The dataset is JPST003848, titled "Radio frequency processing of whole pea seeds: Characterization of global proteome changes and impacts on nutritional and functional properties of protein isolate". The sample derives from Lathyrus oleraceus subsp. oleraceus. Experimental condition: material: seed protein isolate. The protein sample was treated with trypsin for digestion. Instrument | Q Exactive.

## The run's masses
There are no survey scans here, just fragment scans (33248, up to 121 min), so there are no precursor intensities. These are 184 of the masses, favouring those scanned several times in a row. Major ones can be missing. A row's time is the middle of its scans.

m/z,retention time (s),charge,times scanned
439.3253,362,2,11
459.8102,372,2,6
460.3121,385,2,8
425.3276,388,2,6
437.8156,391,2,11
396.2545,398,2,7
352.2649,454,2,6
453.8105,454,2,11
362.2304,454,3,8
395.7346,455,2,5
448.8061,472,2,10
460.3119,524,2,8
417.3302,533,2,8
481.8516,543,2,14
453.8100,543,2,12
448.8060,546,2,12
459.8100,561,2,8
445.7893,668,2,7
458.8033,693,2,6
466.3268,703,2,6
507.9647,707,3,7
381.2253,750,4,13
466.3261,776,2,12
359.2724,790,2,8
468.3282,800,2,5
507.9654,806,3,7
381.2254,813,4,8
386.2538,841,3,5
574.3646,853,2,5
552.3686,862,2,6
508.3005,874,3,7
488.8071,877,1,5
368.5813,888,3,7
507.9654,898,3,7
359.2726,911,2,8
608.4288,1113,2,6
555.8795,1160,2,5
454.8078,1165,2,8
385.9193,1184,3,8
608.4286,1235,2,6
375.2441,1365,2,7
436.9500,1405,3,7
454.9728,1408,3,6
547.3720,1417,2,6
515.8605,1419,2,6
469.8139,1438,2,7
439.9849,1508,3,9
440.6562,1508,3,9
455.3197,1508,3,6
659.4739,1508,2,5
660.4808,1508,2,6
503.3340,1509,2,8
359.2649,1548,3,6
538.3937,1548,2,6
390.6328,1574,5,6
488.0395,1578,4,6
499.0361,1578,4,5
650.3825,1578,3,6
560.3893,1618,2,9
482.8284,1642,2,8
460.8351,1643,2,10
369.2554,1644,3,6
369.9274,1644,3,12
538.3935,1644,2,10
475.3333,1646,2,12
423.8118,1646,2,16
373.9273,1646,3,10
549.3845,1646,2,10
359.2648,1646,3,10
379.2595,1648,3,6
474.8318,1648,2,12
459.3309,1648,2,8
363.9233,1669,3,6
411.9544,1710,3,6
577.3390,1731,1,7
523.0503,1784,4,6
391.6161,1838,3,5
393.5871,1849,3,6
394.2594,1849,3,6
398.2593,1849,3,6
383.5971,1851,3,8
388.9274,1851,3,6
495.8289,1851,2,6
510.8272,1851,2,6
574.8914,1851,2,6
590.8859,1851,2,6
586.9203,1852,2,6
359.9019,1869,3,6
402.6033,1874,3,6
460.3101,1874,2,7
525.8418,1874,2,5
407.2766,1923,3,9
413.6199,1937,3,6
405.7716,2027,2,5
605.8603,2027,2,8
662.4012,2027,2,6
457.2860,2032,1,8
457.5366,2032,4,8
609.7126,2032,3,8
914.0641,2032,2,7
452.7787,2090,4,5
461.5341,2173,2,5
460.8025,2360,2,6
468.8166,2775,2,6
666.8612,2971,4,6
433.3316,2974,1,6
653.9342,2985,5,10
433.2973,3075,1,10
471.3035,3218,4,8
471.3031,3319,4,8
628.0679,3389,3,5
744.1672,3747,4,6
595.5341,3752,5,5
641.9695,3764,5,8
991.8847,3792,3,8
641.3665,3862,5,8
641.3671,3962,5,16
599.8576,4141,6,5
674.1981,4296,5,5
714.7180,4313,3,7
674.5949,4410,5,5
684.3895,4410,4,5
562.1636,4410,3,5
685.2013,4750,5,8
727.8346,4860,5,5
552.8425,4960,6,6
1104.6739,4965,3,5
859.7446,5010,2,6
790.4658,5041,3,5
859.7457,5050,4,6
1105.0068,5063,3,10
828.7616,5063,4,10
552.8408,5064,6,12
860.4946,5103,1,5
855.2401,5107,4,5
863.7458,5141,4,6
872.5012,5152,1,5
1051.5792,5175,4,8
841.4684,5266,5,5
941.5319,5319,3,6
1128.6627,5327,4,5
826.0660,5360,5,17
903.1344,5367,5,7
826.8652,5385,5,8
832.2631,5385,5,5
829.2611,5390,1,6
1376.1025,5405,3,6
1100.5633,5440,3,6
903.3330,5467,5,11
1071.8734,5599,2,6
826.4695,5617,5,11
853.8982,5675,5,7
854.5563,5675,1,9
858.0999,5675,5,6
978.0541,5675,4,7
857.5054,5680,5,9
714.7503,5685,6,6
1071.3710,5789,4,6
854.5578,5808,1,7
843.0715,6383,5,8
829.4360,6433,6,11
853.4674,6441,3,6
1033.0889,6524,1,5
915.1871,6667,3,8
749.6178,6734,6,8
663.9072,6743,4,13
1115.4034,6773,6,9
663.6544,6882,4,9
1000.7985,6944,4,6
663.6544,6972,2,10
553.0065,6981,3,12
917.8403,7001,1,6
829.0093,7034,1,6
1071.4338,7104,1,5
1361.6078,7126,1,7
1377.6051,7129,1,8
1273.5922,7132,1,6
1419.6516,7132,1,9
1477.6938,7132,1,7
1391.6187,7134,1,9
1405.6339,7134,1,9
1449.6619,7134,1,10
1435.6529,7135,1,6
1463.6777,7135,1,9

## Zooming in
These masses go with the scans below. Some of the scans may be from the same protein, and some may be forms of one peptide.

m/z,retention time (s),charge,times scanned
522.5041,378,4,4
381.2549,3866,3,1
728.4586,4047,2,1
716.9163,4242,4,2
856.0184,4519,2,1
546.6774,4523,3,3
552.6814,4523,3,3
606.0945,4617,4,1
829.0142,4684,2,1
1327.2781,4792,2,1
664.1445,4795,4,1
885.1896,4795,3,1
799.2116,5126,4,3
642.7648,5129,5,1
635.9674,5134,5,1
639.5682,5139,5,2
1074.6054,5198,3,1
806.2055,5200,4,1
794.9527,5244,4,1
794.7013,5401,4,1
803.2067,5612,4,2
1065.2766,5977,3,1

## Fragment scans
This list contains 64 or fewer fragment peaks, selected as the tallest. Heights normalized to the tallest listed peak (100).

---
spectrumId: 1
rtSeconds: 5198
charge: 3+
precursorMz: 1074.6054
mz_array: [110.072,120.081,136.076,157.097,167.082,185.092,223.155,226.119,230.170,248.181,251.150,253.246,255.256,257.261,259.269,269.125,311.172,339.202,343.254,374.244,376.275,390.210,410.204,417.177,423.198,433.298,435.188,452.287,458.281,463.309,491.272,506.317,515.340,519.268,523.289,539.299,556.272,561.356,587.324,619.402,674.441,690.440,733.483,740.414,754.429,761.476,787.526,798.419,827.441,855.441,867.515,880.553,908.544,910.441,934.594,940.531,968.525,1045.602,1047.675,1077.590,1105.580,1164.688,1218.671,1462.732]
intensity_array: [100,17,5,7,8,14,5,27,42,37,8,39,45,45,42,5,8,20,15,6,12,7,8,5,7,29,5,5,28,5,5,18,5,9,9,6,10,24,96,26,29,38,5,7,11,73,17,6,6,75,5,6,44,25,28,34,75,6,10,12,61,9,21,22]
Interpreted peaks: 110.072 Imm-H, 120.081 Imm-F, 136.076 Imm-Y, 157.097 internal PS-CO, 167.082 internal PS-H2O, 185.092 internal PS, 223.155 internal LH-CO, 226.119 internal PQ, 230.170 whole tag, 251.150 internal LH, 269.125 internal PNG, 339.202 internal PQL, 374.244 internal LIF, 376.275 y1, 410.204 internal PSPQ, 433.298 y2, 435.188 internal PSYS, 452.287 internal PQLI, 519.268 internal PNGLH, 523.289 internal PSPQL, 561.356 y3, 587.324 b3, 674.441 y4, 787.526 y5, 798.419 b5, 827.441 a6, 855.441 b6, 934.594 y6, 940.531 a7, 968.525 b7, 1047.675 y7, 1077.590 a8, 1105.580 b8, 1218.671 b9
Best candidate: [TMT6plex]-T[Formyl]IDPNGLHLPSYSPSPQLIFIIQGK[TMT6plex]
Match confidence: 0.85

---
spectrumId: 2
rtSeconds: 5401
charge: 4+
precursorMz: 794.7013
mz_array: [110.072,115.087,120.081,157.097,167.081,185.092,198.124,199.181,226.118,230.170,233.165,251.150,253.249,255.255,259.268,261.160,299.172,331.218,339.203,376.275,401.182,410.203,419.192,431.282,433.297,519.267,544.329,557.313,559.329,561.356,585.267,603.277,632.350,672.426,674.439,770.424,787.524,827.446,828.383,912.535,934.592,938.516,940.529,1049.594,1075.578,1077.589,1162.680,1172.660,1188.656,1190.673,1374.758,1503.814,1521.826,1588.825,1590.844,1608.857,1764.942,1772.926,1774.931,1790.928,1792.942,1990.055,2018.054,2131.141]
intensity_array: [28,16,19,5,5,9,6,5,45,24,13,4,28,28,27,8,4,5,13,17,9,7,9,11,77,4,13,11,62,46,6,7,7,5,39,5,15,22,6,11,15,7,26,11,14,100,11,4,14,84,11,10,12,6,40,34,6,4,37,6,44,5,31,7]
Compared with scan 1, the neutral mass is about 46.02 Da lighter. Shared peaks include that scan's y1, y2, y3, y4, y5 and y6.
Interpreted peaks: 110.072 Imm-H, 120.081 Imm-F, 157.097 internal PS-CO, 167.081 internal S[Dehydrated]P, 185.092 internal PS, 198.124 internal PQ-CO, 226.118 internal PQ, 230.170 whole tag, 233.165 internal IF-CO, 251.150 internal LH, 261.160 internal IF, 299.172 internal IQG, 331.218 b1, 339.203 internal PQL, 376.275 y1, 410.203 internal PSPQ, 433.297 y2, 519.267 internal PNGLH, 544.329 y3-NH3, 559.329 b3, 561.356 y3, 632.350 internal PNGLHL, 674.439 y4, 770.424 b5, 787.524 y5, 827.446 b6, 912.535 a7, 934.592 y6, 940.529 b7, 1049.594 a8, 1077.589 b8, 1162.680 a9, 1172.660 b9-H2O, 1190.673 b9, 1374.758 b11, 1588.825 b13-H2O, 1772.926 b15-H2O, 1790.928 b15
Best candidate: [TMT6plex]-TIDPNGLHLPSYS[Dehydrated]PSPQLIFIIQGK[TMT6plex]
Match confidence: 0.60
Lower-ranked matches: [TMT6plex]-TIDPNGLHLPSYSPS[Dehydrated]PQLIFIIQGK[TMT6plex] (0.20); [TMT6plex]-TIDPNGLHLPS[Dehydrated]YSPSPQLIFIIQGK[TMT6plex] (0.10)

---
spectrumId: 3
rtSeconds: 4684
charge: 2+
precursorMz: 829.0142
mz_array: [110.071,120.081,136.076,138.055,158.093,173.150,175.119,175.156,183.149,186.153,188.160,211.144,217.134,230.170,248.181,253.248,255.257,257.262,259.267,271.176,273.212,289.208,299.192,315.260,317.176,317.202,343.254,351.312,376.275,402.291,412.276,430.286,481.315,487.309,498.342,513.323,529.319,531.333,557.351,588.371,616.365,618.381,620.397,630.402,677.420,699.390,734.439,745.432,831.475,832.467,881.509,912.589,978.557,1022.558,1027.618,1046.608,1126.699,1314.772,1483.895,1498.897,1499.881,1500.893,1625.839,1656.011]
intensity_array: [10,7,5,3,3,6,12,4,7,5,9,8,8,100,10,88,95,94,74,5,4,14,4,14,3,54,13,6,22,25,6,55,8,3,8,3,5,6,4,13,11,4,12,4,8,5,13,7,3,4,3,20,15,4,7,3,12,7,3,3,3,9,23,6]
Interpreted peaks: 158.093 y1-NH3, 175.119 y1, 230.170 whole tag, 271.176 y2-NH3, 315.260 a1, 343.254 b1, 402.291 a2, 412.276 b2-H2O, 430.286 b2, 481.315 y4-NH3, 498.342 y4, 513.323 b3-H2O, 531.333 b3, 630.402 b4, 745.432 b5, 832.467 b6, 912.589 y8, 1027.618 y9, 1046.608 b8, 1126.699 y10, 1314.772 y12
Best candidate: [TMT6plex]-ISTVN[Deamidated]SLTLPILR
Match confidence: 0.99

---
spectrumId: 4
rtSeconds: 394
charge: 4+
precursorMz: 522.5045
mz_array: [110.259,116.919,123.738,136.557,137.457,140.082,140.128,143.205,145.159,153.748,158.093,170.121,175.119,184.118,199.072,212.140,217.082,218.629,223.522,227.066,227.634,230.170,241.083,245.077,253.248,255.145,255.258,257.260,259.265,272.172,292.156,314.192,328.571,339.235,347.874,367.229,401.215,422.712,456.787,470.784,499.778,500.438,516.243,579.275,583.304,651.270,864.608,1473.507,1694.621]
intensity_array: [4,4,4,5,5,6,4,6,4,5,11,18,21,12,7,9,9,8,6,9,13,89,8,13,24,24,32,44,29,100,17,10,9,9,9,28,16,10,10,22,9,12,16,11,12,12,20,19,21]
Interpreted peaks: 158.093 y1-NH3, 175.119 y1, 184.118 b1 2+, 218.629 b2-H2O 2+, 227.634 b2 2+, 230.170 whole tag, 255.145 y2-NH3, 272.172 y2, 292.156 b3 2+, 314.192 b4 3+, 339.235 a1, 367.229 b1, 401.215 y3, 470.784 b4 2+, 516.243 y4, 583.304 b3
Best candidate: [TMT6plex]-HSEK[TMT6plex]EEEDEDEPR
Match confidence: 0.99

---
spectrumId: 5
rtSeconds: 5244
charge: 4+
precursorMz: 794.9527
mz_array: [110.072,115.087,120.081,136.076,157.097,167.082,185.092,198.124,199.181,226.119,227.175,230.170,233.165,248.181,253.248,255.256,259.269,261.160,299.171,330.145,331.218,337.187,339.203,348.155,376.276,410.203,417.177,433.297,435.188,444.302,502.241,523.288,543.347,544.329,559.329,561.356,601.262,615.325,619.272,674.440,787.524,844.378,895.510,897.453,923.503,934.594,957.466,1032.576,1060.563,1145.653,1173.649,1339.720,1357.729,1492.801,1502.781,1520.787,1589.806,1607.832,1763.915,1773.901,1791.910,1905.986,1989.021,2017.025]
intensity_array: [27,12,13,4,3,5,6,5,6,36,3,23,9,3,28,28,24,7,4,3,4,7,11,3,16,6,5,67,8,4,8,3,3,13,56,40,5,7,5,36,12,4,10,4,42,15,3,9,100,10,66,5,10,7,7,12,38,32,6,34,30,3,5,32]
Compared with scan 1, the neutral mass is about 45.01 Da lighter. Shared peaks include that scan's y1, y2, y3, y4, y5 and y6. Shifted by that mass: that scan's b7 to 923.503, b8 to 1060.563, b9 to 1173.649.
Interpreted peaks: 110.072 Imm-H, 120.081 Imm-F, 136.076 Imm-Y, 157.097 internal PS-CO, 167.082 internal PS-H2O, 185.092 internal PS, 198.124 internal PQ-CO, 199.181 internal LI-CO, 226.119 internal PQ, 227.175 internal LI, 230.170 whole tag, 233.165 internal IF-CO, 261.160 internal IF, 299.171 internal IQG, 330.145 internal PSY-H2O, 331.218 b1, 339.203 internal PQL, 348.155 internal PSY, 376.276 y1, 410.203 internal PSPQ, 433.297 y2, 435.188 internal PSYS, 444.302 b2, 502.241 internal PN[Ammonia-loss]GLH, 523.288 internal PSPQL, 543.347 y3-H2O, 544.329 y3-NH3, 559.329 b3, 561.356 y3, 615.325 internal PN[Ammonia-loss]GLHL, 619.272 internal PSYSPS, 674.440 y4, 787.524 y5, 895.510 a7, 923.503 b7, 934.594 y6, 1060.563 b8, 1145.653 a9, 1173.649 b9, 1339.720 b11-H2O, 1357.729 b11, 1492.801 a12, 1502.781 b12-H2O, 1520.787 b12, 1589.806 b13-H2O, 1607.832 b13, 1763.915 a15, 1773.901 b15-H2O, 1791.910 b15, 1989.021 a17, 2017.025 b17
Best candidate: [TMT6plex]-TIDPN[Ammonia-loss]GLHLPSYSPSPQLIFIIQGK[TMT6plex]
Match confidence: 0.70

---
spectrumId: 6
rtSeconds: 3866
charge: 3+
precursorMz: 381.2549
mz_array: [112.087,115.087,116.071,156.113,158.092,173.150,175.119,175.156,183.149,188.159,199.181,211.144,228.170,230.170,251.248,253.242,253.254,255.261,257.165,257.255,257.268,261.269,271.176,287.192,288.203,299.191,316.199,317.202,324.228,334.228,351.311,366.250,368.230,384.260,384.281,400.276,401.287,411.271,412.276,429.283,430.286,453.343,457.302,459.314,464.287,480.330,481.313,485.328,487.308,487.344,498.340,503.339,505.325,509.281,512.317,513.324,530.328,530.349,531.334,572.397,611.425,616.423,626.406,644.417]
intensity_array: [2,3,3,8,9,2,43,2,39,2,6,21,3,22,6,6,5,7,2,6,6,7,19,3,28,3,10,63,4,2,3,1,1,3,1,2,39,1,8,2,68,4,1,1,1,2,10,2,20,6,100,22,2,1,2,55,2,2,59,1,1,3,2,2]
Relative to scan 3, this peptide measures about 515.27 Da lighter. Shared peaks include scan 3's y1 and y4. Shifted by that mass: that scan's b6 to 317.202 (b1 here), b8 to 531.334 (b3 here), y10 to 611.425 (y5 here).
Interpreted peaks: 112.087 Imm-R-NH3, 158.092 y1-NH3, 175.119 y1, 183.149 internal LP-CO, 211.144 internal LP, 230.170 whole tag, 271.176 y2-NH3, 288.203 y2, 317.202 b1, 324.228 internal LPI, 384.260 y3-NH3, 401.287 y3, 412.276 b2-H2O, 430.286 b2, 480.330 y4-H2O, 481.313 y4-NH3, 498.340 y4, 503.339 a3, 513.324 b3-H2O, 531.334 b3, 611.425 y5, 616.423 a4, 626.406 b4-H2O, 644.417 b4
Best candidate: [TMT6plex]-SLTLPILR
Match confidence: 0.99

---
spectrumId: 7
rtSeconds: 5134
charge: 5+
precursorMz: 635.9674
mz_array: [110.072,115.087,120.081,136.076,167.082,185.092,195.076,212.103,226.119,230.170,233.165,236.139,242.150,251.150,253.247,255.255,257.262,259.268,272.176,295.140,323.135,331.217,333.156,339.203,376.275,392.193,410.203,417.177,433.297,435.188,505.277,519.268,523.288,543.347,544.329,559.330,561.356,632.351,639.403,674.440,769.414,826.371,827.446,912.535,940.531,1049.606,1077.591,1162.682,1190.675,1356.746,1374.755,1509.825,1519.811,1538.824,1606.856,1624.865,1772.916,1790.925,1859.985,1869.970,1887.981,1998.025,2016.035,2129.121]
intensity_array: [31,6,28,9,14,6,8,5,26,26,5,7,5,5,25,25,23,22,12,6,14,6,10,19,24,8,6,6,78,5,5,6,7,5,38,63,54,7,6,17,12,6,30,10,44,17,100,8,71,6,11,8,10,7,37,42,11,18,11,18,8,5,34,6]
Relative to scan 1, the neutral mass is about 45.99 Da lighter. Recurring here: scan 1's y1, y2, y3 and y4.
Interpreted peaks: 110.072 Imm-H, 120.081 Imm-F, 136.076 Imm-Y, 167.082 internal PS[Dehydrated], 185.092 internal PS, 212.103 internal PN, 226.119 internal PQ, 230.170 whole tag, 242.150 internal QL, 251.150 internal LH, 295.140 internal S[Dehydrated]PQ, 331.217 b1, 339.203 internal PQL, 376.275 y1, 392.193 internal PS[Dehydrated]PQ, 417.177 internal YSPS[Dehydrated], 433.297 y2, 435.188 internal PSYS, 505.277 internal PS[Dehydrated]PQL, 519.268 internal PNGLH, 543.347 y3-H2O, 544.329 y3-NH3, 559.330 b3, 561.356 y3, 632.351 internal PNGLHL, 674.440 y4, 769.414 b12 2+, 827.446 b6, 912.535 a7, 940.531 b7, 1077.591 b8, 1162.682 a9, 1190.675 b9, 1356.746 b11-H2O, 1374.755 b11, 1519.811 b12-H2O, 1606.856 b13-H2O, 1624.865 b13, 1772.916 b15-H2O, 1790.925 b15, 1859.985 a16, 1869.970 b16-H2O, 1887.981 b16, 1998.025 b17-H2O, 2016.035 b17, 2129.121 b18
Best candidate: [TMT6plex]-TIDPNGLHLPSYSPS[Dehydrated]PQLIFIIQGK[TMT6plex]
Match confidence: 0.60
Lower-ranked matches: [TMT6plex]-TIDPNGLHLPSYS[Dehydrated]PSPQLIFIIQGK[TMT6plex] (0.30)

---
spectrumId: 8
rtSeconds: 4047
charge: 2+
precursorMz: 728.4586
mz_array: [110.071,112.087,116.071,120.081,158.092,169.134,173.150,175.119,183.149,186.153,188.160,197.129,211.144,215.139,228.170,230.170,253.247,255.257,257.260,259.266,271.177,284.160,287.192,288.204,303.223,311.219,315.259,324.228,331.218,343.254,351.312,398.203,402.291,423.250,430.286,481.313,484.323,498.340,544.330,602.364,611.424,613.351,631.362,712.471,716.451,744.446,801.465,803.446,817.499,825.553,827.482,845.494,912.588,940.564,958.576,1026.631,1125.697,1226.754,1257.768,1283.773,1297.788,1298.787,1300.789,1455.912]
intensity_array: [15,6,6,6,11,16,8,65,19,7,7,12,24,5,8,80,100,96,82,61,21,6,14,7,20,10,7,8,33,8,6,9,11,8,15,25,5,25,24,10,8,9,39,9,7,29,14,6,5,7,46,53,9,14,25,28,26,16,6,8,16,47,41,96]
Compared with scan 6, this peptide measures about 314.16 Da heavier. Recurring here: scan 6's y1, y2, y4 and y5. Moved by the same mass: that scan's b1 to 631.362 (b4 here), b2 to 744.446 (b5 here), b3 to 845.494 (b6 here), b4 to 958.576 (b7 here).
Interpreted peaks: 112.087 Imm-R-NH3, 158.092 y1-NH3, 175.119 y1, 230.170 whole tag, 271.177 y2-NH3, 288.204 y2, 303.223 a1, 324.228 internal LPI, 331.218 b1, 402.291 a2, 430.286 b2, 481.313 y4-NH3, 498.340 y4, 544.330 b3, 611.424 y5, 613.351 b4-H2O, 631.362 b4, 712.471 y6, 716.451 a5, 744.446 b5, 817.499 a6, 825.553 y7, 827.482 b6-H2O, 845.494 b6, 912.588 y8, 940.564 b7-H2O, 958.576 b7, 1026.631 y9, 1125.697 y10, 1455.912 p
Best candidate: [TMT6plex]-TVNSLTLPILR
Match confidence: 0.99

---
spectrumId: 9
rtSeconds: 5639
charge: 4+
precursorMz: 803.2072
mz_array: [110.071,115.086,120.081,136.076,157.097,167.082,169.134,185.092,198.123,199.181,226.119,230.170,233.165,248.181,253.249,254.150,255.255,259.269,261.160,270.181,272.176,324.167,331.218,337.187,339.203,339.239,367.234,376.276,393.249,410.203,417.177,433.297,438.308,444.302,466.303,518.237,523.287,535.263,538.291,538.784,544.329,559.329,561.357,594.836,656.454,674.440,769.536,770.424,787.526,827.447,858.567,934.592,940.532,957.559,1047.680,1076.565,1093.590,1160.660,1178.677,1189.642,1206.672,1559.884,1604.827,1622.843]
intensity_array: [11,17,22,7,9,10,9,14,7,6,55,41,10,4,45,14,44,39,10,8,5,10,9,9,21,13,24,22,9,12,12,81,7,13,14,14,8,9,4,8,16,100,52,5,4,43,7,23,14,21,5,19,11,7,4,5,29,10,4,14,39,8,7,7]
Relative to scan 1, this peptide measures about 11.99 Da lighter. The peaks in common include scan 1's y1, y2, y3, y4, y5, y6 and y7. Moved by the same mass: that scan's b8 to 1093.590, b9 to 1206.672.
Interpreted peaks: 110.071 Imm-H, 120.081 Imm-F, 136.076 Imm-Y, 157.097 internal PS-CO, 167.082 internal PS-H2O, 185.092 internal PS, 198.123 internal PQ-CO, 226.119 internal PQ, 230.170 whole tag, 233.165 internal IF-CO, 261.160 internal IF, 324.167 internal GLH[Oxidation], 331.218 b1, 339.203 internal PQL, 376.276 y1, 410.203 internal PSPQ, 433.297 y2, 444.302 b2, 523.287 internal PSPQL, 535.263 internal PNGLH[Oxidation], 538.291 b8-H2O 2+, 538.784 b8-NH3 2+, 544.329 y3-NH3, 559.329 b3, 561.357 y3, 594.836 b9-H2O 2+, 674.440 y4, 770.424 b5, 787.526 y5, 827.447 b6, 934.592 y6, 940.532 b7, 1047.680 y7, 1076.565 b8-NH3, 1093.590 b8, 1178.677 a9, 1189.642 b9-NH3, 1206.672 b9, 1622.843 b13-H2O
Best candidate: [TMT6plex]-TIDPNGLH[Oxidation]LPSYSPSPQLIFIIQGK[TMT6plex]
Match confidence: 0.90

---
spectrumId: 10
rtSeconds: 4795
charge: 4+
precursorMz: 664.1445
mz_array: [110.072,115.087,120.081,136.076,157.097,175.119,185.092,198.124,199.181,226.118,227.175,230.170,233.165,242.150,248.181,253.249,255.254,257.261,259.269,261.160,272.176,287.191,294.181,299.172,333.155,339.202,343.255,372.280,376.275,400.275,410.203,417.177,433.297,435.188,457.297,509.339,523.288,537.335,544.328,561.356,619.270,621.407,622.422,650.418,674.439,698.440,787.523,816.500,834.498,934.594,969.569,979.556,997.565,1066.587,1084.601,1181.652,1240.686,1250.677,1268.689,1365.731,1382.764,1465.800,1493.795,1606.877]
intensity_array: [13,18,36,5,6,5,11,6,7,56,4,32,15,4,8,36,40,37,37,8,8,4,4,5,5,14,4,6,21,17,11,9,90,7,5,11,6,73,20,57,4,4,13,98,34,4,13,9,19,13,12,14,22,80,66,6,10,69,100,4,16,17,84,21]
Compared with scan 9, this peptide measures about 556.25 Da lighter. Recurring here: that scan's y1, y2, y3, y4, y5 and y6. Shifted by that mass: that scan's b8 to 537.335 (b3 here), b9 to 650.418 (b4 here).
Interpreted peaks: 110.072 Imm-H, 120.081 Imm-F, 136.076 Imm-Y, 157.097 internal PS-CO, 185.092 internal PS, 198.124 internal PQ-CO, 199.181 internal LI-CO, 226.118 internal PQ, 227.175 internal LI, 230.170 whole tag, 233.165 internal IF-CO, 242.150 internal QL, 261.160 internal IF, 287.191 b1, 299.172 internal IQG, 339.202 internal PQL, 372.280 a2, 376.275 y1, 400.275 b2, 410.203 internal PSPQ, 433.297 y2, 435.188 internal PSYS, 509.339 a3, 523.288 internal PSPQL, 537.335 b3, 544.328 y3-NH3, 561.356 y3, 619.270 internal PSYSPS, 622.422 a4, 650.418 b4, 674.439 y4, 787.523 y5, 816.500 b6-H2O, 834.498 b6, 934.594 y6, 969.569 a7, 979.556 b7-H2O, 997.565 b7, 1066.587 b8-H2O, 1084.601 b8, 1181.652 b9, 1240.686 a10, 1250.677 b10-H2O, 1268.689 b10, 1365.731 b11, 1465.800 a12, 1493.795 b12, 1606.877 b13
Best candidate: [TMT6plex]-GLHLPSYSPSPQLIFIIQGK[TMT6plex]
Match confidence: 0.99

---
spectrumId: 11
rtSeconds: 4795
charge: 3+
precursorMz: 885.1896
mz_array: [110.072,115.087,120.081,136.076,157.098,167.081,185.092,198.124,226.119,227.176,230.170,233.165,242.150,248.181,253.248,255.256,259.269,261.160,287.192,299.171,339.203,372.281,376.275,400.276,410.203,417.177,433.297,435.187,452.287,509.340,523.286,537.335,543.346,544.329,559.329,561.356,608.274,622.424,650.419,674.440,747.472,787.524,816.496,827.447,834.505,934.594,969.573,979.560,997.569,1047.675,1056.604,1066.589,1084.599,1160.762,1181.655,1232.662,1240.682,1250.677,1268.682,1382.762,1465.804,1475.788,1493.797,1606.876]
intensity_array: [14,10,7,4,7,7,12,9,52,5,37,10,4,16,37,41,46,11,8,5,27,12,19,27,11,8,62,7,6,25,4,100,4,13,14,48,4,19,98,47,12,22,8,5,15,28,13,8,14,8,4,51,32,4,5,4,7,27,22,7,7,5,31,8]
The same neutral mass as scan 10, in a different charge state and at about the same time. Shared peaks include scan 10's b12, b13, y1, y2, y3, y4, y5 and y6.
Interpreted peaks: 110.072 Imm-H, 120.081 Imm-F, 136.076 Imm-Y, 157.098 internal PS-CO, 167.081 internal PS-H2O, 185.092 internal PS, 198.124 internal PQ-CO, 226.119 internal PQ, 227.176 internal LI, 230.170 whole tag, 233.165 internal IF-CO, 242.150 internal QL, 261.160 internal IF, 287.192 b1, 299.171 internal IQG, 339.203 internal PQL, 372.281 a2, 376.275 y1, 400.276 b2, 410.203 internal PSPQ, 433.297 y2, 435.187 internal PSYS, 452.287 internal PQLI, 509.340 a3, 523.286 internal PSPQL, 537.335 b3, 543.346 y3-H2O, 544.329 y3-NH3, 561.356 y3, 622.424 a4, 650.419 b4, 674.440 y4, 747.472 b5, 787.524 y5, 816.496 b6-H2O, 834.505 b6, 934.594 y6, 969.573 a7, 979.560 b7-H2O, 997.569 b7, 1047.675 y7, 1056.604 a8, 1066.589 b8-H2O, 1084.599 b8, 1160.762 y8, 1181.655 b9, 1240.682 a10, 1250.677 b10-H2O, 1268.682 b10, 1465.804 a12, 1475.788 b12-H2O, 1493.797 b12, 1606.876 b13
Best candidate: [TMT6plex]-GLHLPSYSPSPQLIFIIQGK[TMT6plex]
Match confidence: 0.99

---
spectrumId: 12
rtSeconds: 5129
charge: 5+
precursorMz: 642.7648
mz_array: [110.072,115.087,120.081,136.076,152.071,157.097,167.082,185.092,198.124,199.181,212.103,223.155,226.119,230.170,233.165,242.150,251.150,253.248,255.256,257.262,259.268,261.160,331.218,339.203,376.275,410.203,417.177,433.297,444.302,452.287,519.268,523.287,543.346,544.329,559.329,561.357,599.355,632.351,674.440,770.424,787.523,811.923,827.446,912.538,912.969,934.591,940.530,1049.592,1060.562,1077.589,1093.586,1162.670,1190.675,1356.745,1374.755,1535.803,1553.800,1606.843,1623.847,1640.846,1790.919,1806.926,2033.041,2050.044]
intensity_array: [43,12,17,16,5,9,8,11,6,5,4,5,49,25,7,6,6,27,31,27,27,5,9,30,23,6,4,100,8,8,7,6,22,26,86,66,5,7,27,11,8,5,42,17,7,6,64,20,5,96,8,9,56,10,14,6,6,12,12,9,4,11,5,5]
Interpreted peaks: 110.072 Imm-H, 120.081 Imm-F, 136.076 Imm-Y, 157.097 internal PS-CO, 167.082 internal PS-H2O, 185.092 internal PS, 198.124 internal PQ-CO, 212.103 internal PN, 223.155 internal LH-CO, 226.119 internal PQ, 230.170 whole tag, 233.165 internal IF-CO, 242.150 internal QL, 251.150 internal LH, 261.160 internal IF, 331.218 b1, 339.203 internal PQL, 376.275 y1, 433.297 y2, 444.302 b2, 452.287 internal PQLI, 519.268 internal PNGLH, 543.346 y3-H2O, 544.329 y3-NH3, 559.329 b3, 561.357 y3, 599.355 internal PQLIF, 632.351 internal PNGLHL, 674.440 y4, 770.424 b5, 787.523 y5, 827.446 b6, 912.538 a7, 912.969 b15 2+, 934.591 y6, 940.530 b7, 1049.592 a8, 1060.562 b8-NH3, 1077.589 b8, 1162.670 a9, 1190.675 b9, 1356.745 b11-H2O, 1374.755 b11, 1606.843 b13-H2O, 1806.926 b15-H2O, 2050.044 b17
Best candidate: [TMT6plex]-TIDPNGLHLPSYSP[Oxidation]SPQLIFIIQGK[TMT6plex]
Match confidence: 0.40
Lower-ranked matches: [TMT6plex]-TIDPNGLHLP[Oxidation]SYSPSPQLIFIIQGK[TMT6plex] (0.15)

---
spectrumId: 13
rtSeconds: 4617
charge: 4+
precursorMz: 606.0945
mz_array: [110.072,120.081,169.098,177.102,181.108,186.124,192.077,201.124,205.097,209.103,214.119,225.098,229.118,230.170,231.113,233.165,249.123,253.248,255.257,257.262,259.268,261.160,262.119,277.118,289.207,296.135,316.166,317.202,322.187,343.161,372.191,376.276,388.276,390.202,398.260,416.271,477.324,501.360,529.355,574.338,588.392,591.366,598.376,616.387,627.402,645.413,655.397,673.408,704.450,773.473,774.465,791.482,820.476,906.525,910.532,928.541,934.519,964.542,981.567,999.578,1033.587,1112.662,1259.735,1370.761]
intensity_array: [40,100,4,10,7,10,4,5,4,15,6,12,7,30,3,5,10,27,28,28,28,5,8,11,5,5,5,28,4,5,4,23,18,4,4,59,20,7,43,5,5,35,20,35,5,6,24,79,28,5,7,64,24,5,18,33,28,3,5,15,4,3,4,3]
Interpreted peaks: 110.072 Imm-H, 120.081 Imm-F, 177.102 internal GF-CO, 181.108 internal AH-CO, 186.124 internal NV-CO, 201.124 internal LS, 205.097 internal GF, 209.103 internal AH, 214.119 internal NV, 225.098 internal HS, 229.118 internal VE, 230.170 whole tag, 233.165 internal FL-CO, 249.123 internal EF-CO, 261.160 internal FL, 262.119 internal FN, 277.118 internal EF, 289.207 a1, 296.135 internal AHS, 317.202 b1, 322.187 internal LAH, 343.161 internal NVE, 372.191 internal EFL-H2O, 376.276 y1, 388.276 a2, 390.202 internal EFL, 398.260 b2-H2O, 416.271 b2, 477.324 y2, 501.360 a3, 529.355 b3, 574.338 y3-NH3, 588.392 a4, 591.366 y3, 598.376 b4-H2O, 616.387 b4, 645.413 a5, 655.397 b5-H2O, 673.408 b5, 704.450 y4, 773.473 y5-H2O, 791.482 y5, 820.476 b6, 906.525 a7, 910.532 y6-H2O, 928.541 y6, 934.519 b7, 981.567 y7-H2O, 999.578 y7, 1033.587 b8, 1112.662 y8, 1259.735 y9, 1370.761 y10-H2O
Best candidate: [TMT6plex]-SVLSGFNVEFLAHSLNTK[TMT6plex]
Match confidence: 0.99

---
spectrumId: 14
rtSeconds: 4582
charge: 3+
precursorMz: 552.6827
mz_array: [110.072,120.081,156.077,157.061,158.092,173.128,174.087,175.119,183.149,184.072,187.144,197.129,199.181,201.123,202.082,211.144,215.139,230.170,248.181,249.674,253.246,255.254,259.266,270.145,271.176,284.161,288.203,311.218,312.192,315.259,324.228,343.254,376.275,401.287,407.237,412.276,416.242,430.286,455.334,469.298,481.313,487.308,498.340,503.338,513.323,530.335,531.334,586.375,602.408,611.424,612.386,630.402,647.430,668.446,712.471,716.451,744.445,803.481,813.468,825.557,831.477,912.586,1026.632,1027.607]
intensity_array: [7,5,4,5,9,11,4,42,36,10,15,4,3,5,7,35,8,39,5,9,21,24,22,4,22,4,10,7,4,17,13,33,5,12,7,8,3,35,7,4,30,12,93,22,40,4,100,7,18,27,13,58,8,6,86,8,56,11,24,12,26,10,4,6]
Against scan 3, this peptide measures about 0.99 Da lighter. Recurring here: that scan's b1, b2, b3, b4, y1, y4 and y8. Moved by the same mass: scan 3's b5 to 744.445, b6 to 831.477, y9 to 1026.632.
Interpreted peaks: 158.092 y1-NH3, 173.128 internal TV-CO, 174.087 internal NS-CO, 175.119 y1, 183.149 internal LP-CO, 184.072 internal NS-H2O, 187.144 internal LT-CO, 197.129 internal LT-H2O, 201.123 internal TV, 202.082 internal NS, 211.144 internal LP, 215.139 internal LT, 230.170 whole tag, 249.674 y4 2+, 271.176 y2-NH3, 288.203 y2, 312.192 internal TLP, 315.259 a1, 324.228 internal LPI, 343.254 b1, 401.287 y3, 412.276 b2-H2O, 430.286 b2, 481.313 y4-NH3, 498.340 y4, 503.338 a3, 513.323 b3-H2O, 531.334 b3, 602.408 a4, 611.424 y5, 612.386 b4-H2O, 630.402 b4, 712.471 y6, 716.451 a5, 744.445 b5, 803.481 a6, 813.468 b6-H2O, 825.557 y7, 831.477 b6, 912.586 y8, 1026.632 y9, 1027.607 b8-H2O
Best candidate: [TMT6plex]-ISTVNSLTLPILR
Match confidence: 0.99

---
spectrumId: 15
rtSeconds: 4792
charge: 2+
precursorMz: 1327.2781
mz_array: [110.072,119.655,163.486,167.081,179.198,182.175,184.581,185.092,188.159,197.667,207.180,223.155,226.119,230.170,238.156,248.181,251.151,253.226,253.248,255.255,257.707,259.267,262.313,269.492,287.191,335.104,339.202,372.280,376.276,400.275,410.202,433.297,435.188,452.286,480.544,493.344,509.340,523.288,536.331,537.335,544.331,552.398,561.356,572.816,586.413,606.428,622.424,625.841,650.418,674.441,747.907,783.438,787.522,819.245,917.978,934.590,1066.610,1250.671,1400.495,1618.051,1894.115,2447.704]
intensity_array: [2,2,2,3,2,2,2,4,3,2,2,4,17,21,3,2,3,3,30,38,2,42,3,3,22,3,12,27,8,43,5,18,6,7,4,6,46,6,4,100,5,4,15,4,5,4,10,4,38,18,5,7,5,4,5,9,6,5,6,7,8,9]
The same neutral mass as scan 11, at another charge and at about the same time. The peaks in common include that scan's b3, b4, y1, y2, y3, y4, y5 and y6.
Interpreted peaks: 110.072 Imm-H, 167.081 internal PS-H2O, 185.092 internal PS, 223.155 internal LH-CO, 226.119 internal PQ, 230.170 whole tag, 251.151 internal LH, 287.191 b1, 339.202 internal PQL, 372.280 a2, 376.276 y1, 400.275 b2, 410.202 internal PSPQ, 433.297 y2, 435.188 internal PSYS, 452.286 internal PQLI, 509.340 a3, 523.288 internal PSPQL, 537.335 b3, 544.331 y3-NH3, 561.356 y3, 622.424 a4, 625.841 b10-H2O 2+, 650.418 b4, 674.441 y4, 787.522 y5, 934.590 y6, 1250.671 b10-H2O
Best candidate: [TMT6plex]-GLHLPSYSPSPQLIFIIQGK[TMT6plex]
Match confidence: 0.99

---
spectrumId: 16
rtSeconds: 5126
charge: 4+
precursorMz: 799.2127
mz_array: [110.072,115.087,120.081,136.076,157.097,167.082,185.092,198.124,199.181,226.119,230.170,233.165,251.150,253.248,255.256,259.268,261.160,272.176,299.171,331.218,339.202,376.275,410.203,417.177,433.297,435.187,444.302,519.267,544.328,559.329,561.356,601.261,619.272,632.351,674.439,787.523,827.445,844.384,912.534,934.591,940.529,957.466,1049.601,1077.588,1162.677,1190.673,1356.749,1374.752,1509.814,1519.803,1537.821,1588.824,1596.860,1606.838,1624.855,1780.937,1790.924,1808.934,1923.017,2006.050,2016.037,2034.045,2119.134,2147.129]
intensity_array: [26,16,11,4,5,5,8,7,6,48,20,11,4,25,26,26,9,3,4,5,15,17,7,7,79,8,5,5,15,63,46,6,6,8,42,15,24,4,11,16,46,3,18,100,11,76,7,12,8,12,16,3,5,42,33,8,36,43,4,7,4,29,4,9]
Against scan 9, this peptide measures about 15.98 Da lighter. Recurring here: that scan's b6, b7, y1, y2, y3, y4, y5 and y6. Shifted by that mass: scan 9's b8 to 1077.588, b9 to 1190.673.
Interpreted peaks: 110.072 Imm-H, 120.081 Imm-F, 136.076 Imm-Y, 157.097 internal PS-CO, 167.082 internal PS-H2O, 185.092 internal PS, 198.124 internal PQ-CO, 226.119 internal PQ, 230.170 whole tag, 233.165 internal IF-CO, 251.150 internal LH, 261.160 internal IF, 299.171 internal IQG, 331.218 b1, 339.202 internal PQL, 376.275 y1, 410.203 internal PSPQ, 433.297 y2, 435.187 internal PSYS, 444.302 b2, 519.267 internal PNGLH, 544.328 y3-NH3, 559.329 b3, 561.356 y3, 619.272 internal PSYSPS, 632.351 internal PNGLHL, 674.439 y4, 787.523 y5, 827.445 b6, 912.534 a7, 934.591 y6, 940.529 b7, 1077.588 b8, 1162.677 a9, 1190.673 b9, 1356.749 b11-H2O, 1374.752 b11, 1519.803 b12-H2O, 1537.821 b12, 1596.860 a13, 1606.838 b13-H2O, 1624.855 b13, 1780.937 a15, 1790.924 b15-H2O, 1808.934 b15, 2006.050 a17, 2016.037 b17-H2O, 2034.045 b17, 2119.134 a18, 2147.129 b18
Best candidate: [TMT6plex]-TIDPNGLHLPSYSPSPQLIFIIQGK[TMT6plex]
Match confidence: 0.90

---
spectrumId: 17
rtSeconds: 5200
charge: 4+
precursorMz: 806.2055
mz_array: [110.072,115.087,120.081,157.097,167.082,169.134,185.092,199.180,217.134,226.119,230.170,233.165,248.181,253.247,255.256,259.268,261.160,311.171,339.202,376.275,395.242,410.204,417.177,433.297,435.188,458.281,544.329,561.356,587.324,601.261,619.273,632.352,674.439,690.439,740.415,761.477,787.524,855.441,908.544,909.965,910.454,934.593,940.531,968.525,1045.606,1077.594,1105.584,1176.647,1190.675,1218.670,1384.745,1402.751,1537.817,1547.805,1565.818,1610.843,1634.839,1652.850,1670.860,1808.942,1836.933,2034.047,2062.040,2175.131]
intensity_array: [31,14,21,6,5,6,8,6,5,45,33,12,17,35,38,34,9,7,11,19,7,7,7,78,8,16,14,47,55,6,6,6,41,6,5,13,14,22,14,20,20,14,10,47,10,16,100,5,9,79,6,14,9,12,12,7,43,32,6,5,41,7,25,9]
The same neutral mass as scan 1, at another charge and at about the same time. Shared peaks include scan 1's b8, b9, y1, y2, y3, y4, y5 and y6.
Interpreted peaks: 110.072 Imm-H, 120.081 Imm-F, 157.097 internal PS-CO, 167.082 internal PS-H2O, 185.092 internal PS, 226.119 internal PQ, 230.170 whole tag, 233.165 internal IF-CO, 261.160 internal IF, 339.202 internal PQL, 376.275 y1, 410.204 internal PSPQ, 433.297 y2, 435.188 internal PSYS, 544.329 y3-NH3, 561.356 y3, 587.324 b3, 619.273 internal PSYSPS, 632.352 internal PNGLHL, 674.439 y4, 787.524 y5, 855.441 b6, 909.965 b15-H2O 2+, 910.454 b15-NH3 2+, 934.593 y6, 940.531 a7, 968.525 b7, 1077.594 a8, 1105.584 b8, 1190.675 a9, 1218.670 b9, 1384.745 b11-H2O, 1402.751 b11, 1537.817 a12, 1547.805 b12-H2O, 1565.818 b12, 1634.839 b13-H2O, 1652.850 b13, 1808.942 a15, 1836.933 b15, 2034.047 a17, 2062.040 b17, 2175.131 b18
Best candidate: [TMT6plex]-T[Formyl]IDPNGLHLPSYSPSPQLIFIIQGK[TMT6plex]
Match confidence: 0.85

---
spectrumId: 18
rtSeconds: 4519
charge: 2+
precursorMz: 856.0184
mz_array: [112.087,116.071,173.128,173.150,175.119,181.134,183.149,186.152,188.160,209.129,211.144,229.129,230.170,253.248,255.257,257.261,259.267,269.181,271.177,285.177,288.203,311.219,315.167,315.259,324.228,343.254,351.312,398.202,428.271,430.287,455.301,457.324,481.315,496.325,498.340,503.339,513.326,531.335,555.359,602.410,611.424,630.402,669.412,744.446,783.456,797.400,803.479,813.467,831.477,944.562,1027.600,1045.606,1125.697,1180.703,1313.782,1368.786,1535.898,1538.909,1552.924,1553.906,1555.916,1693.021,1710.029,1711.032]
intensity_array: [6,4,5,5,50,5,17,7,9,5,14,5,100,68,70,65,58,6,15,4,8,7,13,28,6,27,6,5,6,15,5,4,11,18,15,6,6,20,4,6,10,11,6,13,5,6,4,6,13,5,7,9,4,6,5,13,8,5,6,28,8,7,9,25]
Compared with scan 14, the neutral mass is about 55.00 Da heavier. The peaks in common include scan 14's y1, y2, y4 and y5.
Interpreted peaks: 112.087 Imm-R-NH3, 175.119 y1, 271.177 y2-NH3, 288.203 y2, 481.315 y4-NH3, 498.340 y4, 611.424 y5, 1125.697 y10, 1313.782 y12, 1711.032 p
Best candidate: AGRISTVNSLTLPILR
Match confidence: 0.90

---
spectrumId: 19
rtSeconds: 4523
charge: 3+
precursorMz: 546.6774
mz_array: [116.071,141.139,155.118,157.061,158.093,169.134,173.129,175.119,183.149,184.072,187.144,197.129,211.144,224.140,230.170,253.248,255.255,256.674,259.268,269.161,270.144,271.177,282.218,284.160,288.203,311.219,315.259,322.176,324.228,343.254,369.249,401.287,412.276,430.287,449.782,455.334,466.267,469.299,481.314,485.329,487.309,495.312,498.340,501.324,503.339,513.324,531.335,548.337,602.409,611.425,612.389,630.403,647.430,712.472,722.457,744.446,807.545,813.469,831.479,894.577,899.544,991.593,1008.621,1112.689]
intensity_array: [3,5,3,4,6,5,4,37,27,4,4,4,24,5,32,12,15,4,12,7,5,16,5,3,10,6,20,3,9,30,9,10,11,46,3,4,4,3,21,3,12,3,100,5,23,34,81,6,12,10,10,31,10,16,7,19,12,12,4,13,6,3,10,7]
Interpreted peaks: 158.093 y1-NH3, 169.134 internal LT[Dehydrated]-CO, 175.119 y1, 183.149 internal LP-CO, 197.129 internal LT[Dehydrated], 211.144 internal LP, 230.170 whole tag, 271.177 y2-NH3, 284.160 internal SLT[Dehydrated], 288.203 y2, 315.259 a1, 324.228 internal LPI, 343.254 b1, 401.287 y3, 412.276 b2-H2O, 430.287 b2, 481.314 y4-NH3, 498.340 y4, 503.339 a3, 513.324 b3-H2O, 531.335 b3, 602.409 a4, 611.425 y5, 612.389 b4-H2O, 630.403 b4, 744.446 b5, 807.545 y7, 813.469 b6-H2O, 831.479 b6, 894.577 y8, 991.593 y9-NH3, 1008.621 y9
Best candidate: [TMT6plex]-ISTVNSLT[Dehydrated]LPILR
Match confidence: 0.30
Lower-ranked matches: [TMT6plex]-ISTVNS[Dehydrated]LTLPILR (0.10)

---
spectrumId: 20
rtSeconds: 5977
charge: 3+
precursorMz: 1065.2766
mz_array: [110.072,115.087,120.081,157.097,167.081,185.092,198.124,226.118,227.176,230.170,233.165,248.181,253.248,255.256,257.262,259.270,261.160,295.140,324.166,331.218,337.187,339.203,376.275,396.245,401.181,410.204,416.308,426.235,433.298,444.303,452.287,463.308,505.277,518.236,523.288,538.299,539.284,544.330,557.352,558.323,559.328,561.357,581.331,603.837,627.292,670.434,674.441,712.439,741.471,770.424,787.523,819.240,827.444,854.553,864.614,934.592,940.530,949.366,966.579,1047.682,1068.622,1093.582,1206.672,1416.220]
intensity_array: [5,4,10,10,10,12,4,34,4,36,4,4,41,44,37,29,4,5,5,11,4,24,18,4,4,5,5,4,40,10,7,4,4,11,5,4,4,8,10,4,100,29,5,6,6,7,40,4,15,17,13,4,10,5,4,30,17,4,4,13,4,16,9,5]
Same neutral mass as scan 16, at another charge, but 14 min later. Shared peaks include scan 16's b6, b7, y1, y2, y3, y4, y5 and y6.
Interpreted peaks: 110.072 Imm-H, 120.081 Imm-F, 157.097 internal PS-CO, 167.081 internal PS-H2O, 185.092 internal PS, 198.124 internal PQ-CO, 226.118 internal PQ, 227.176 internal LI, 230.170 whole tag, 233.165 internal IF-CO, 261.160 internal IF, 331.218 b1, 339.203 internal PQL, 376.275 y1, 410.204 internal PSPQ, 416.308 a2, 426.235 internal SPQL, 433.298 y2, 444.303 b2, 452.287 internal PQLI, 523.288 internal PSPQL, 544.330 y3-NH3, 559.328 b3, 561.357 y3, 674.441 y4, 712.439 internal PQLIFI, 770.424 b5, 787.523 y5, 827.444 b6, 934.592 y6, 940.530 b7, 1047.682 y7
Best candidate: [TMT6plex]-TIDPNGLHLPSYSPSPQLIFIIQGK[TMT6plex]
Match confidence: 0.99

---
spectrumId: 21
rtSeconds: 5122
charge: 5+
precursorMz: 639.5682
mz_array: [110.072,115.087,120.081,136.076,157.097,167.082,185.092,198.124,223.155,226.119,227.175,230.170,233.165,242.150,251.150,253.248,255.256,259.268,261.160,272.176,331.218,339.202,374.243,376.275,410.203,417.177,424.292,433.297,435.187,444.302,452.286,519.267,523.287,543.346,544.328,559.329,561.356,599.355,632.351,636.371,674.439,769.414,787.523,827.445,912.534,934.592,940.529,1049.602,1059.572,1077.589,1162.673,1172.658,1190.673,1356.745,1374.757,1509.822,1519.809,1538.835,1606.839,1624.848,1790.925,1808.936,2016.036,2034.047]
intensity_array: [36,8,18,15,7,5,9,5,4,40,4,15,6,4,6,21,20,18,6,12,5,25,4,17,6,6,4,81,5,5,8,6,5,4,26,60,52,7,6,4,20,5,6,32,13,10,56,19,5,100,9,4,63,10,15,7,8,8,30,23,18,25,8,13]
The same neutral mass as scan 20, at another charge, but 14 min earlier. The peaks in common include scan 20's b6, b7, y1, y2, y3, y4, y5 and y6.
Interpreted peaks: 110.072 Imm-H, 120.081 Imm-F, 136.076 Imm-Y, 157.097 internal PS-CO, 167.082 internal PS-H2O, 185.092 internal PS, 198.124 internal PQ-CO, 223.155 internal LH-CO, 226.119 internal PQ, 227.175 internal LI, 230.170 whole tag, 233.165 internal IF-CO, 242.150 internal QL, 251.150 internal LH, 261.160 internal IF, 331.218 b1, 339.202 internal PQL, 374.243 internal LIF, 376.275 y1, 410.203 internal PSPQ, 433.297 y2, 435.187 internal PSYS, 444.302 b2, 452.286 internal PQLI, 519.267 internal PNGLH, 523.287 internal PSPQL, 543.346 y3-H2O, 544.328 y3-NH3, 559.329 b3, 561.356 y3, 599.355 internal PQLIF, 632.351 internal PNGLHL, 636.371 internal PSPQLI, 674.439 y4, 769.414 b12 2+, 787.523 y5, 827.445 b6, 912.534 a7, 934.592 y6, 940.529 b7, 1059.572 b8-H2O, 1077.589 b8, 1162.673 a9, 1172.658 b9-H2O, 1190.673 b9, 1356.745 b11-H2O, 1374.757 b11, 1519.809 b12-H2O, 1606.839 b13-H2O, 1624.848 b13, 1790.925 b15-H2O, 1808.936 b15, 2016.036 b17-H2O, 2034.047 b17
Best candidate: [TMT6plex]-TIDPNGLHLPSYSPSPQLIFIIQGK[TMT6plex]
Match confidence: 0.99

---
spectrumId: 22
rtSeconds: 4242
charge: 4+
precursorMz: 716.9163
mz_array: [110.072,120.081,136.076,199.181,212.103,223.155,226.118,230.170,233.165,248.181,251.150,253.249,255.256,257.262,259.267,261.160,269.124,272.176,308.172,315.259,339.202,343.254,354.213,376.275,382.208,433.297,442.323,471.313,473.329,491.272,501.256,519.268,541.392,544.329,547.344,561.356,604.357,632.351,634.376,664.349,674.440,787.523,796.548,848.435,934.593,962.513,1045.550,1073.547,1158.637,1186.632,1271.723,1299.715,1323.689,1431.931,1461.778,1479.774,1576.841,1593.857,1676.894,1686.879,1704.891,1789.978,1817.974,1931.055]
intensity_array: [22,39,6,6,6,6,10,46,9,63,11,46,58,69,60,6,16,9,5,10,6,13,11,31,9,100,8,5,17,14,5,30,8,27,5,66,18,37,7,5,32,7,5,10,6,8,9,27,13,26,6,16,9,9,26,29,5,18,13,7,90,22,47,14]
Compared with scan 10, the neutral mass is about 211.09 Da heavier. The peaks in common include that scan's y1, y2, y3, y4, y5 and y6. Moved by the same mass: that scan's b10 to 1479.774 (b12 here), b11 to 1576.841 (b13 here), b12 to 1704.891 (b14 here), b13 to 1817.974 (b15 here).
Interpreted peaks: 110.072 Imm-H, 120.081 Imm-F, 136.076 Imm-Y, 223.155 internal LH-CO, 226.118 internal PQ, 230.170 whole tag, 233.165 internal IF-CO, 251.150 internal LH, 261.160 internal IF, 308.172 internal GLH, 339.202 internal PQL, 376.275 y1, 433.297 y2, 544.329 y3-NH3, 561.356 y3, 674.440 y4, 787.523 y5, 934.593 y6, 1461.778 b12-H2O, 1479.774 b12, 1576.841 b13, 1676.894 a14, 1686.879 b14-H2O, 1704.891 b14, 1789.978 a15, 1817.974 b15, 1931.055 b16
Best candidate: [TMT6plex]-PNGLHLPSYSPSPQLIFIIQGK[TMT6plex]
Match confidence: 0.90

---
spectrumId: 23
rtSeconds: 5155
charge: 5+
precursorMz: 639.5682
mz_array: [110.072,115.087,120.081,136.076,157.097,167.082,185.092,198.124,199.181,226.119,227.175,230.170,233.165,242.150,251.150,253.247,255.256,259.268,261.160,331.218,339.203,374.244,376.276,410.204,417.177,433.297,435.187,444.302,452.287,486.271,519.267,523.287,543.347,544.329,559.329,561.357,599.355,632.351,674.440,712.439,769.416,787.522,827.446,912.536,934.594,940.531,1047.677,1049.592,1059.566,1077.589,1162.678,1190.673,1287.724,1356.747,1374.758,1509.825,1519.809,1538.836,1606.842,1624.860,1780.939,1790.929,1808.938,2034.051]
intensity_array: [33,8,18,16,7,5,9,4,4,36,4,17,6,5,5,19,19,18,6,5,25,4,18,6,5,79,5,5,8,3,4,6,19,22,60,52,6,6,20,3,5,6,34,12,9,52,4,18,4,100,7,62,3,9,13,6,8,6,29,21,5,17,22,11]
Same precursor as scan 21. The peaks in common include scan 21's b15, b17, y1, y2, y3, y4, y5 and y6.
Interpreted peaks: 110.072 Imm-H, 120.081 Imm-F, 136.076 Imm-Y, 157.097 internal PS-CO, 167.082 internal PS-H2O, 185.092 internal PS, 198.124 internal PQ-CO, 199.181 internal LI-CO, 226.119 internal PQ, 227.175 internal LI, 230.170 whole tag, 233.165 internal IF-CO, 242.150 internal QL, 251.150 internal LH, 261.160 internal IF, 331.218 b1, 339.203 internal PQL, 374.244 internal LIF, 376.276 y1, 410.204 internal PSPQ, 433.297 y2, 435.187 internal PSYS, 444.302 b2, 452.287 internal PQLI, 519.267 internal PNGLH, 523.287 internal PSPQL, 543.347 y3-H2O, 544.329 y3-NH3, 559.329 b3, 561.357 y3, 599.355 internal PQLIF, 632.351 internal PNGLHL, 674.440 y4, 712.439 internal PQLIFI, 769.416 b12 2+, 787.522 y5, 827.446 b6, 912.536 a7, 934.594 y6, 940.531 b7, 1047.677 y7, 1049.592 a8, 1077.589 b8, 1162.678 a9, 1190.673 b9, 1287.724 b10, 1356.747 b11-H2O, 1374.758 b11, 1519.809 b12-H2O, 1606.842 b13-H2O, 1624.860 b13, 1780.939 a15, 1790.929 b15-H2O, 1808.938 b15, 2034.051 b17
Best candidate: [TMT6plex]-TIDPNGLHLPSYSPSPQLIFIIQGK[TMT6plex]
Match confidence: 0.99

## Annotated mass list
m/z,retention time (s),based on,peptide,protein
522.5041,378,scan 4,[TMT6plex]-HSEK[TMT6plex]EEEDEDEPR,Cupin type-1 domain-containing protein (A0A9D4W9W0)
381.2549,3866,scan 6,[TMT6plex]-SLTLPILR,Cupin type-1 domain-containing protein (A0A9D4W9W0)
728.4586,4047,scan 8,[TMT6plex]-TVNSLTLPILR,Cupin type-1 domain-containing protein (A0A9D4W9W0)
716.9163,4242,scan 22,[TMT6plex]-PNGLHLPSYSPSPQLIFIIQGK[TMT6plex],Cupin type-1 domain-containing protein (A0A9D4W9W0)
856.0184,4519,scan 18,AGRISTVNSLTLPILR,Cupin type-1 domain-containing protein (A0A9D4W9W0)
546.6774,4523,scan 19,[TMT6plex]-ISTVNSLT[Dehydrated]LPILR (only a guess),"Cupin type-1 domain-containing protein (A0A9D4W9W0), if the peptide is right"
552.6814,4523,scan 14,[TMT6plex]-ISTVNSLTLPILR,Cupin type-1 domain-containing protein (A0A9D4W9W0)
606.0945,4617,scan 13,[TMT6plex]-SVLSGFNVEFLAHSLNTK[TMT6plex],Cupin type-1 domain-containing protein (A0A9D4W9W0)
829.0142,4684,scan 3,[TMT6plex]-ISTVN[Deamidated]SLTLPILR,Cupin type-1 domain-containing protein (A0A9D4W9W0)
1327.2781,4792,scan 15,[TMT6plex]-GLHLPSYSPSPQLIFIIQGK[TMT6plex],Cupin type-1 domain-containing protein (A0A9D4W9W0)
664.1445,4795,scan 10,[TMT6plex]-GLHLPSYSPSPQLIFIIQGK[TMT6plex],Cupin type-1 domain-containing protein (A0A9D4W9W0)
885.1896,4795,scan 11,[TMT6plex]-GLHLPSYSPSPQLIFIIQGK[TMT6plex],Cupin type-1 domain-containing protein (A0A9D4W9W0)
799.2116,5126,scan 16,[TMT6plex]-TIDPNGLHLPSYSPSPQLIFIIQGK[TMT6plex],Cupin type-1 domain-containing protein (A0A9D4W9W0)
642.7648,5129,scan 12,[TMT6plex]-TIDPNGLHLPSYSP[Oxidation]SPQLIFIIQGK[TMT6plex] (only a guess),"Cupin type-1 domain-containing protein (A0A9D4W9W0), if the peptide is right"
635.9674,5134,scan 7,[TMT6plex]-TIDPNGLHLPSYSPS[Dehydrated]PQLIFIIQGK[TMT6plex] (site uncertain),Cupin type-1 domain-containing protein (A0A9D4W9W0)
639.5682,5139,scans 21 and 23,[TMT6plex]-TIDPNGLHLPSYSPSPQLIFIIQGK[TMT6plex],Cupin type-1 domain-containing protein (A0A9D4W9W0)
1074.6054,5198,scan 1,[TMT6plex]-T[Formyl]IDPNGLHLPSYSPSPQLIFIIQGK[TMT6plex],Cupin type-1 domain-containing protein (A0A9D4W9W0)
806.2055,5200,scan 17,[TMT6plex]-T[Formyl]IDPNGLHLPSYSPSPQLIFIIQGK[TMT6plex],Cupin type-1 domain-containing protein (A0A9D4W9W0)
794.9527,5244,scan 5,[TMT6plex]-TIDPN[Ammonia-loss]GLHLPSYSPSPQLIFIIQGK[TMT6plex] (uncertain),"Cupin type-1 domain-containing protein (A0A9D4W9W0), if the peptide is right"
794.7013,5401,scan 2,[TMT6plex]-TIDPNGLHLPSYS[Dehydrated]PSPQLIFIIQGK[TMT6plex] (site uncertain),Cupin type-1 domain-containing protein (A0A9D4W9W0)
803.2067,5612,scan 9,[TMT6plex]-TIDPNGLH[Oxidation]LPSYSPSPQLIFIIQGK[TMT6plex],Cupin type-1 domain-containing protein (A0A9D4W9W0)
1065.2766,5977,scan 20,[TMT6plex]-TIDPNGLHLPSYSPSPQLIFIIQGK[TMT6plex],Cupin type-1 domain-containing protein (A0A9D4W9W0)

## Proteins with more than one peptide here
- Scans 1, 2, 3, 4, 6, 7, 8, 9, 10, 11, 13, 14, 15, 16, 17, 18, 20, 21, 22 and 23: 9 peptides of Cupin type-1 domain-containing protein (KIW84_063801, A0A9D4W9W0). These scans cover residues 75-99, 231-248, 328-340 and 417-432 of its 566 residues. Scans 5, 12 and 19 may belong here too.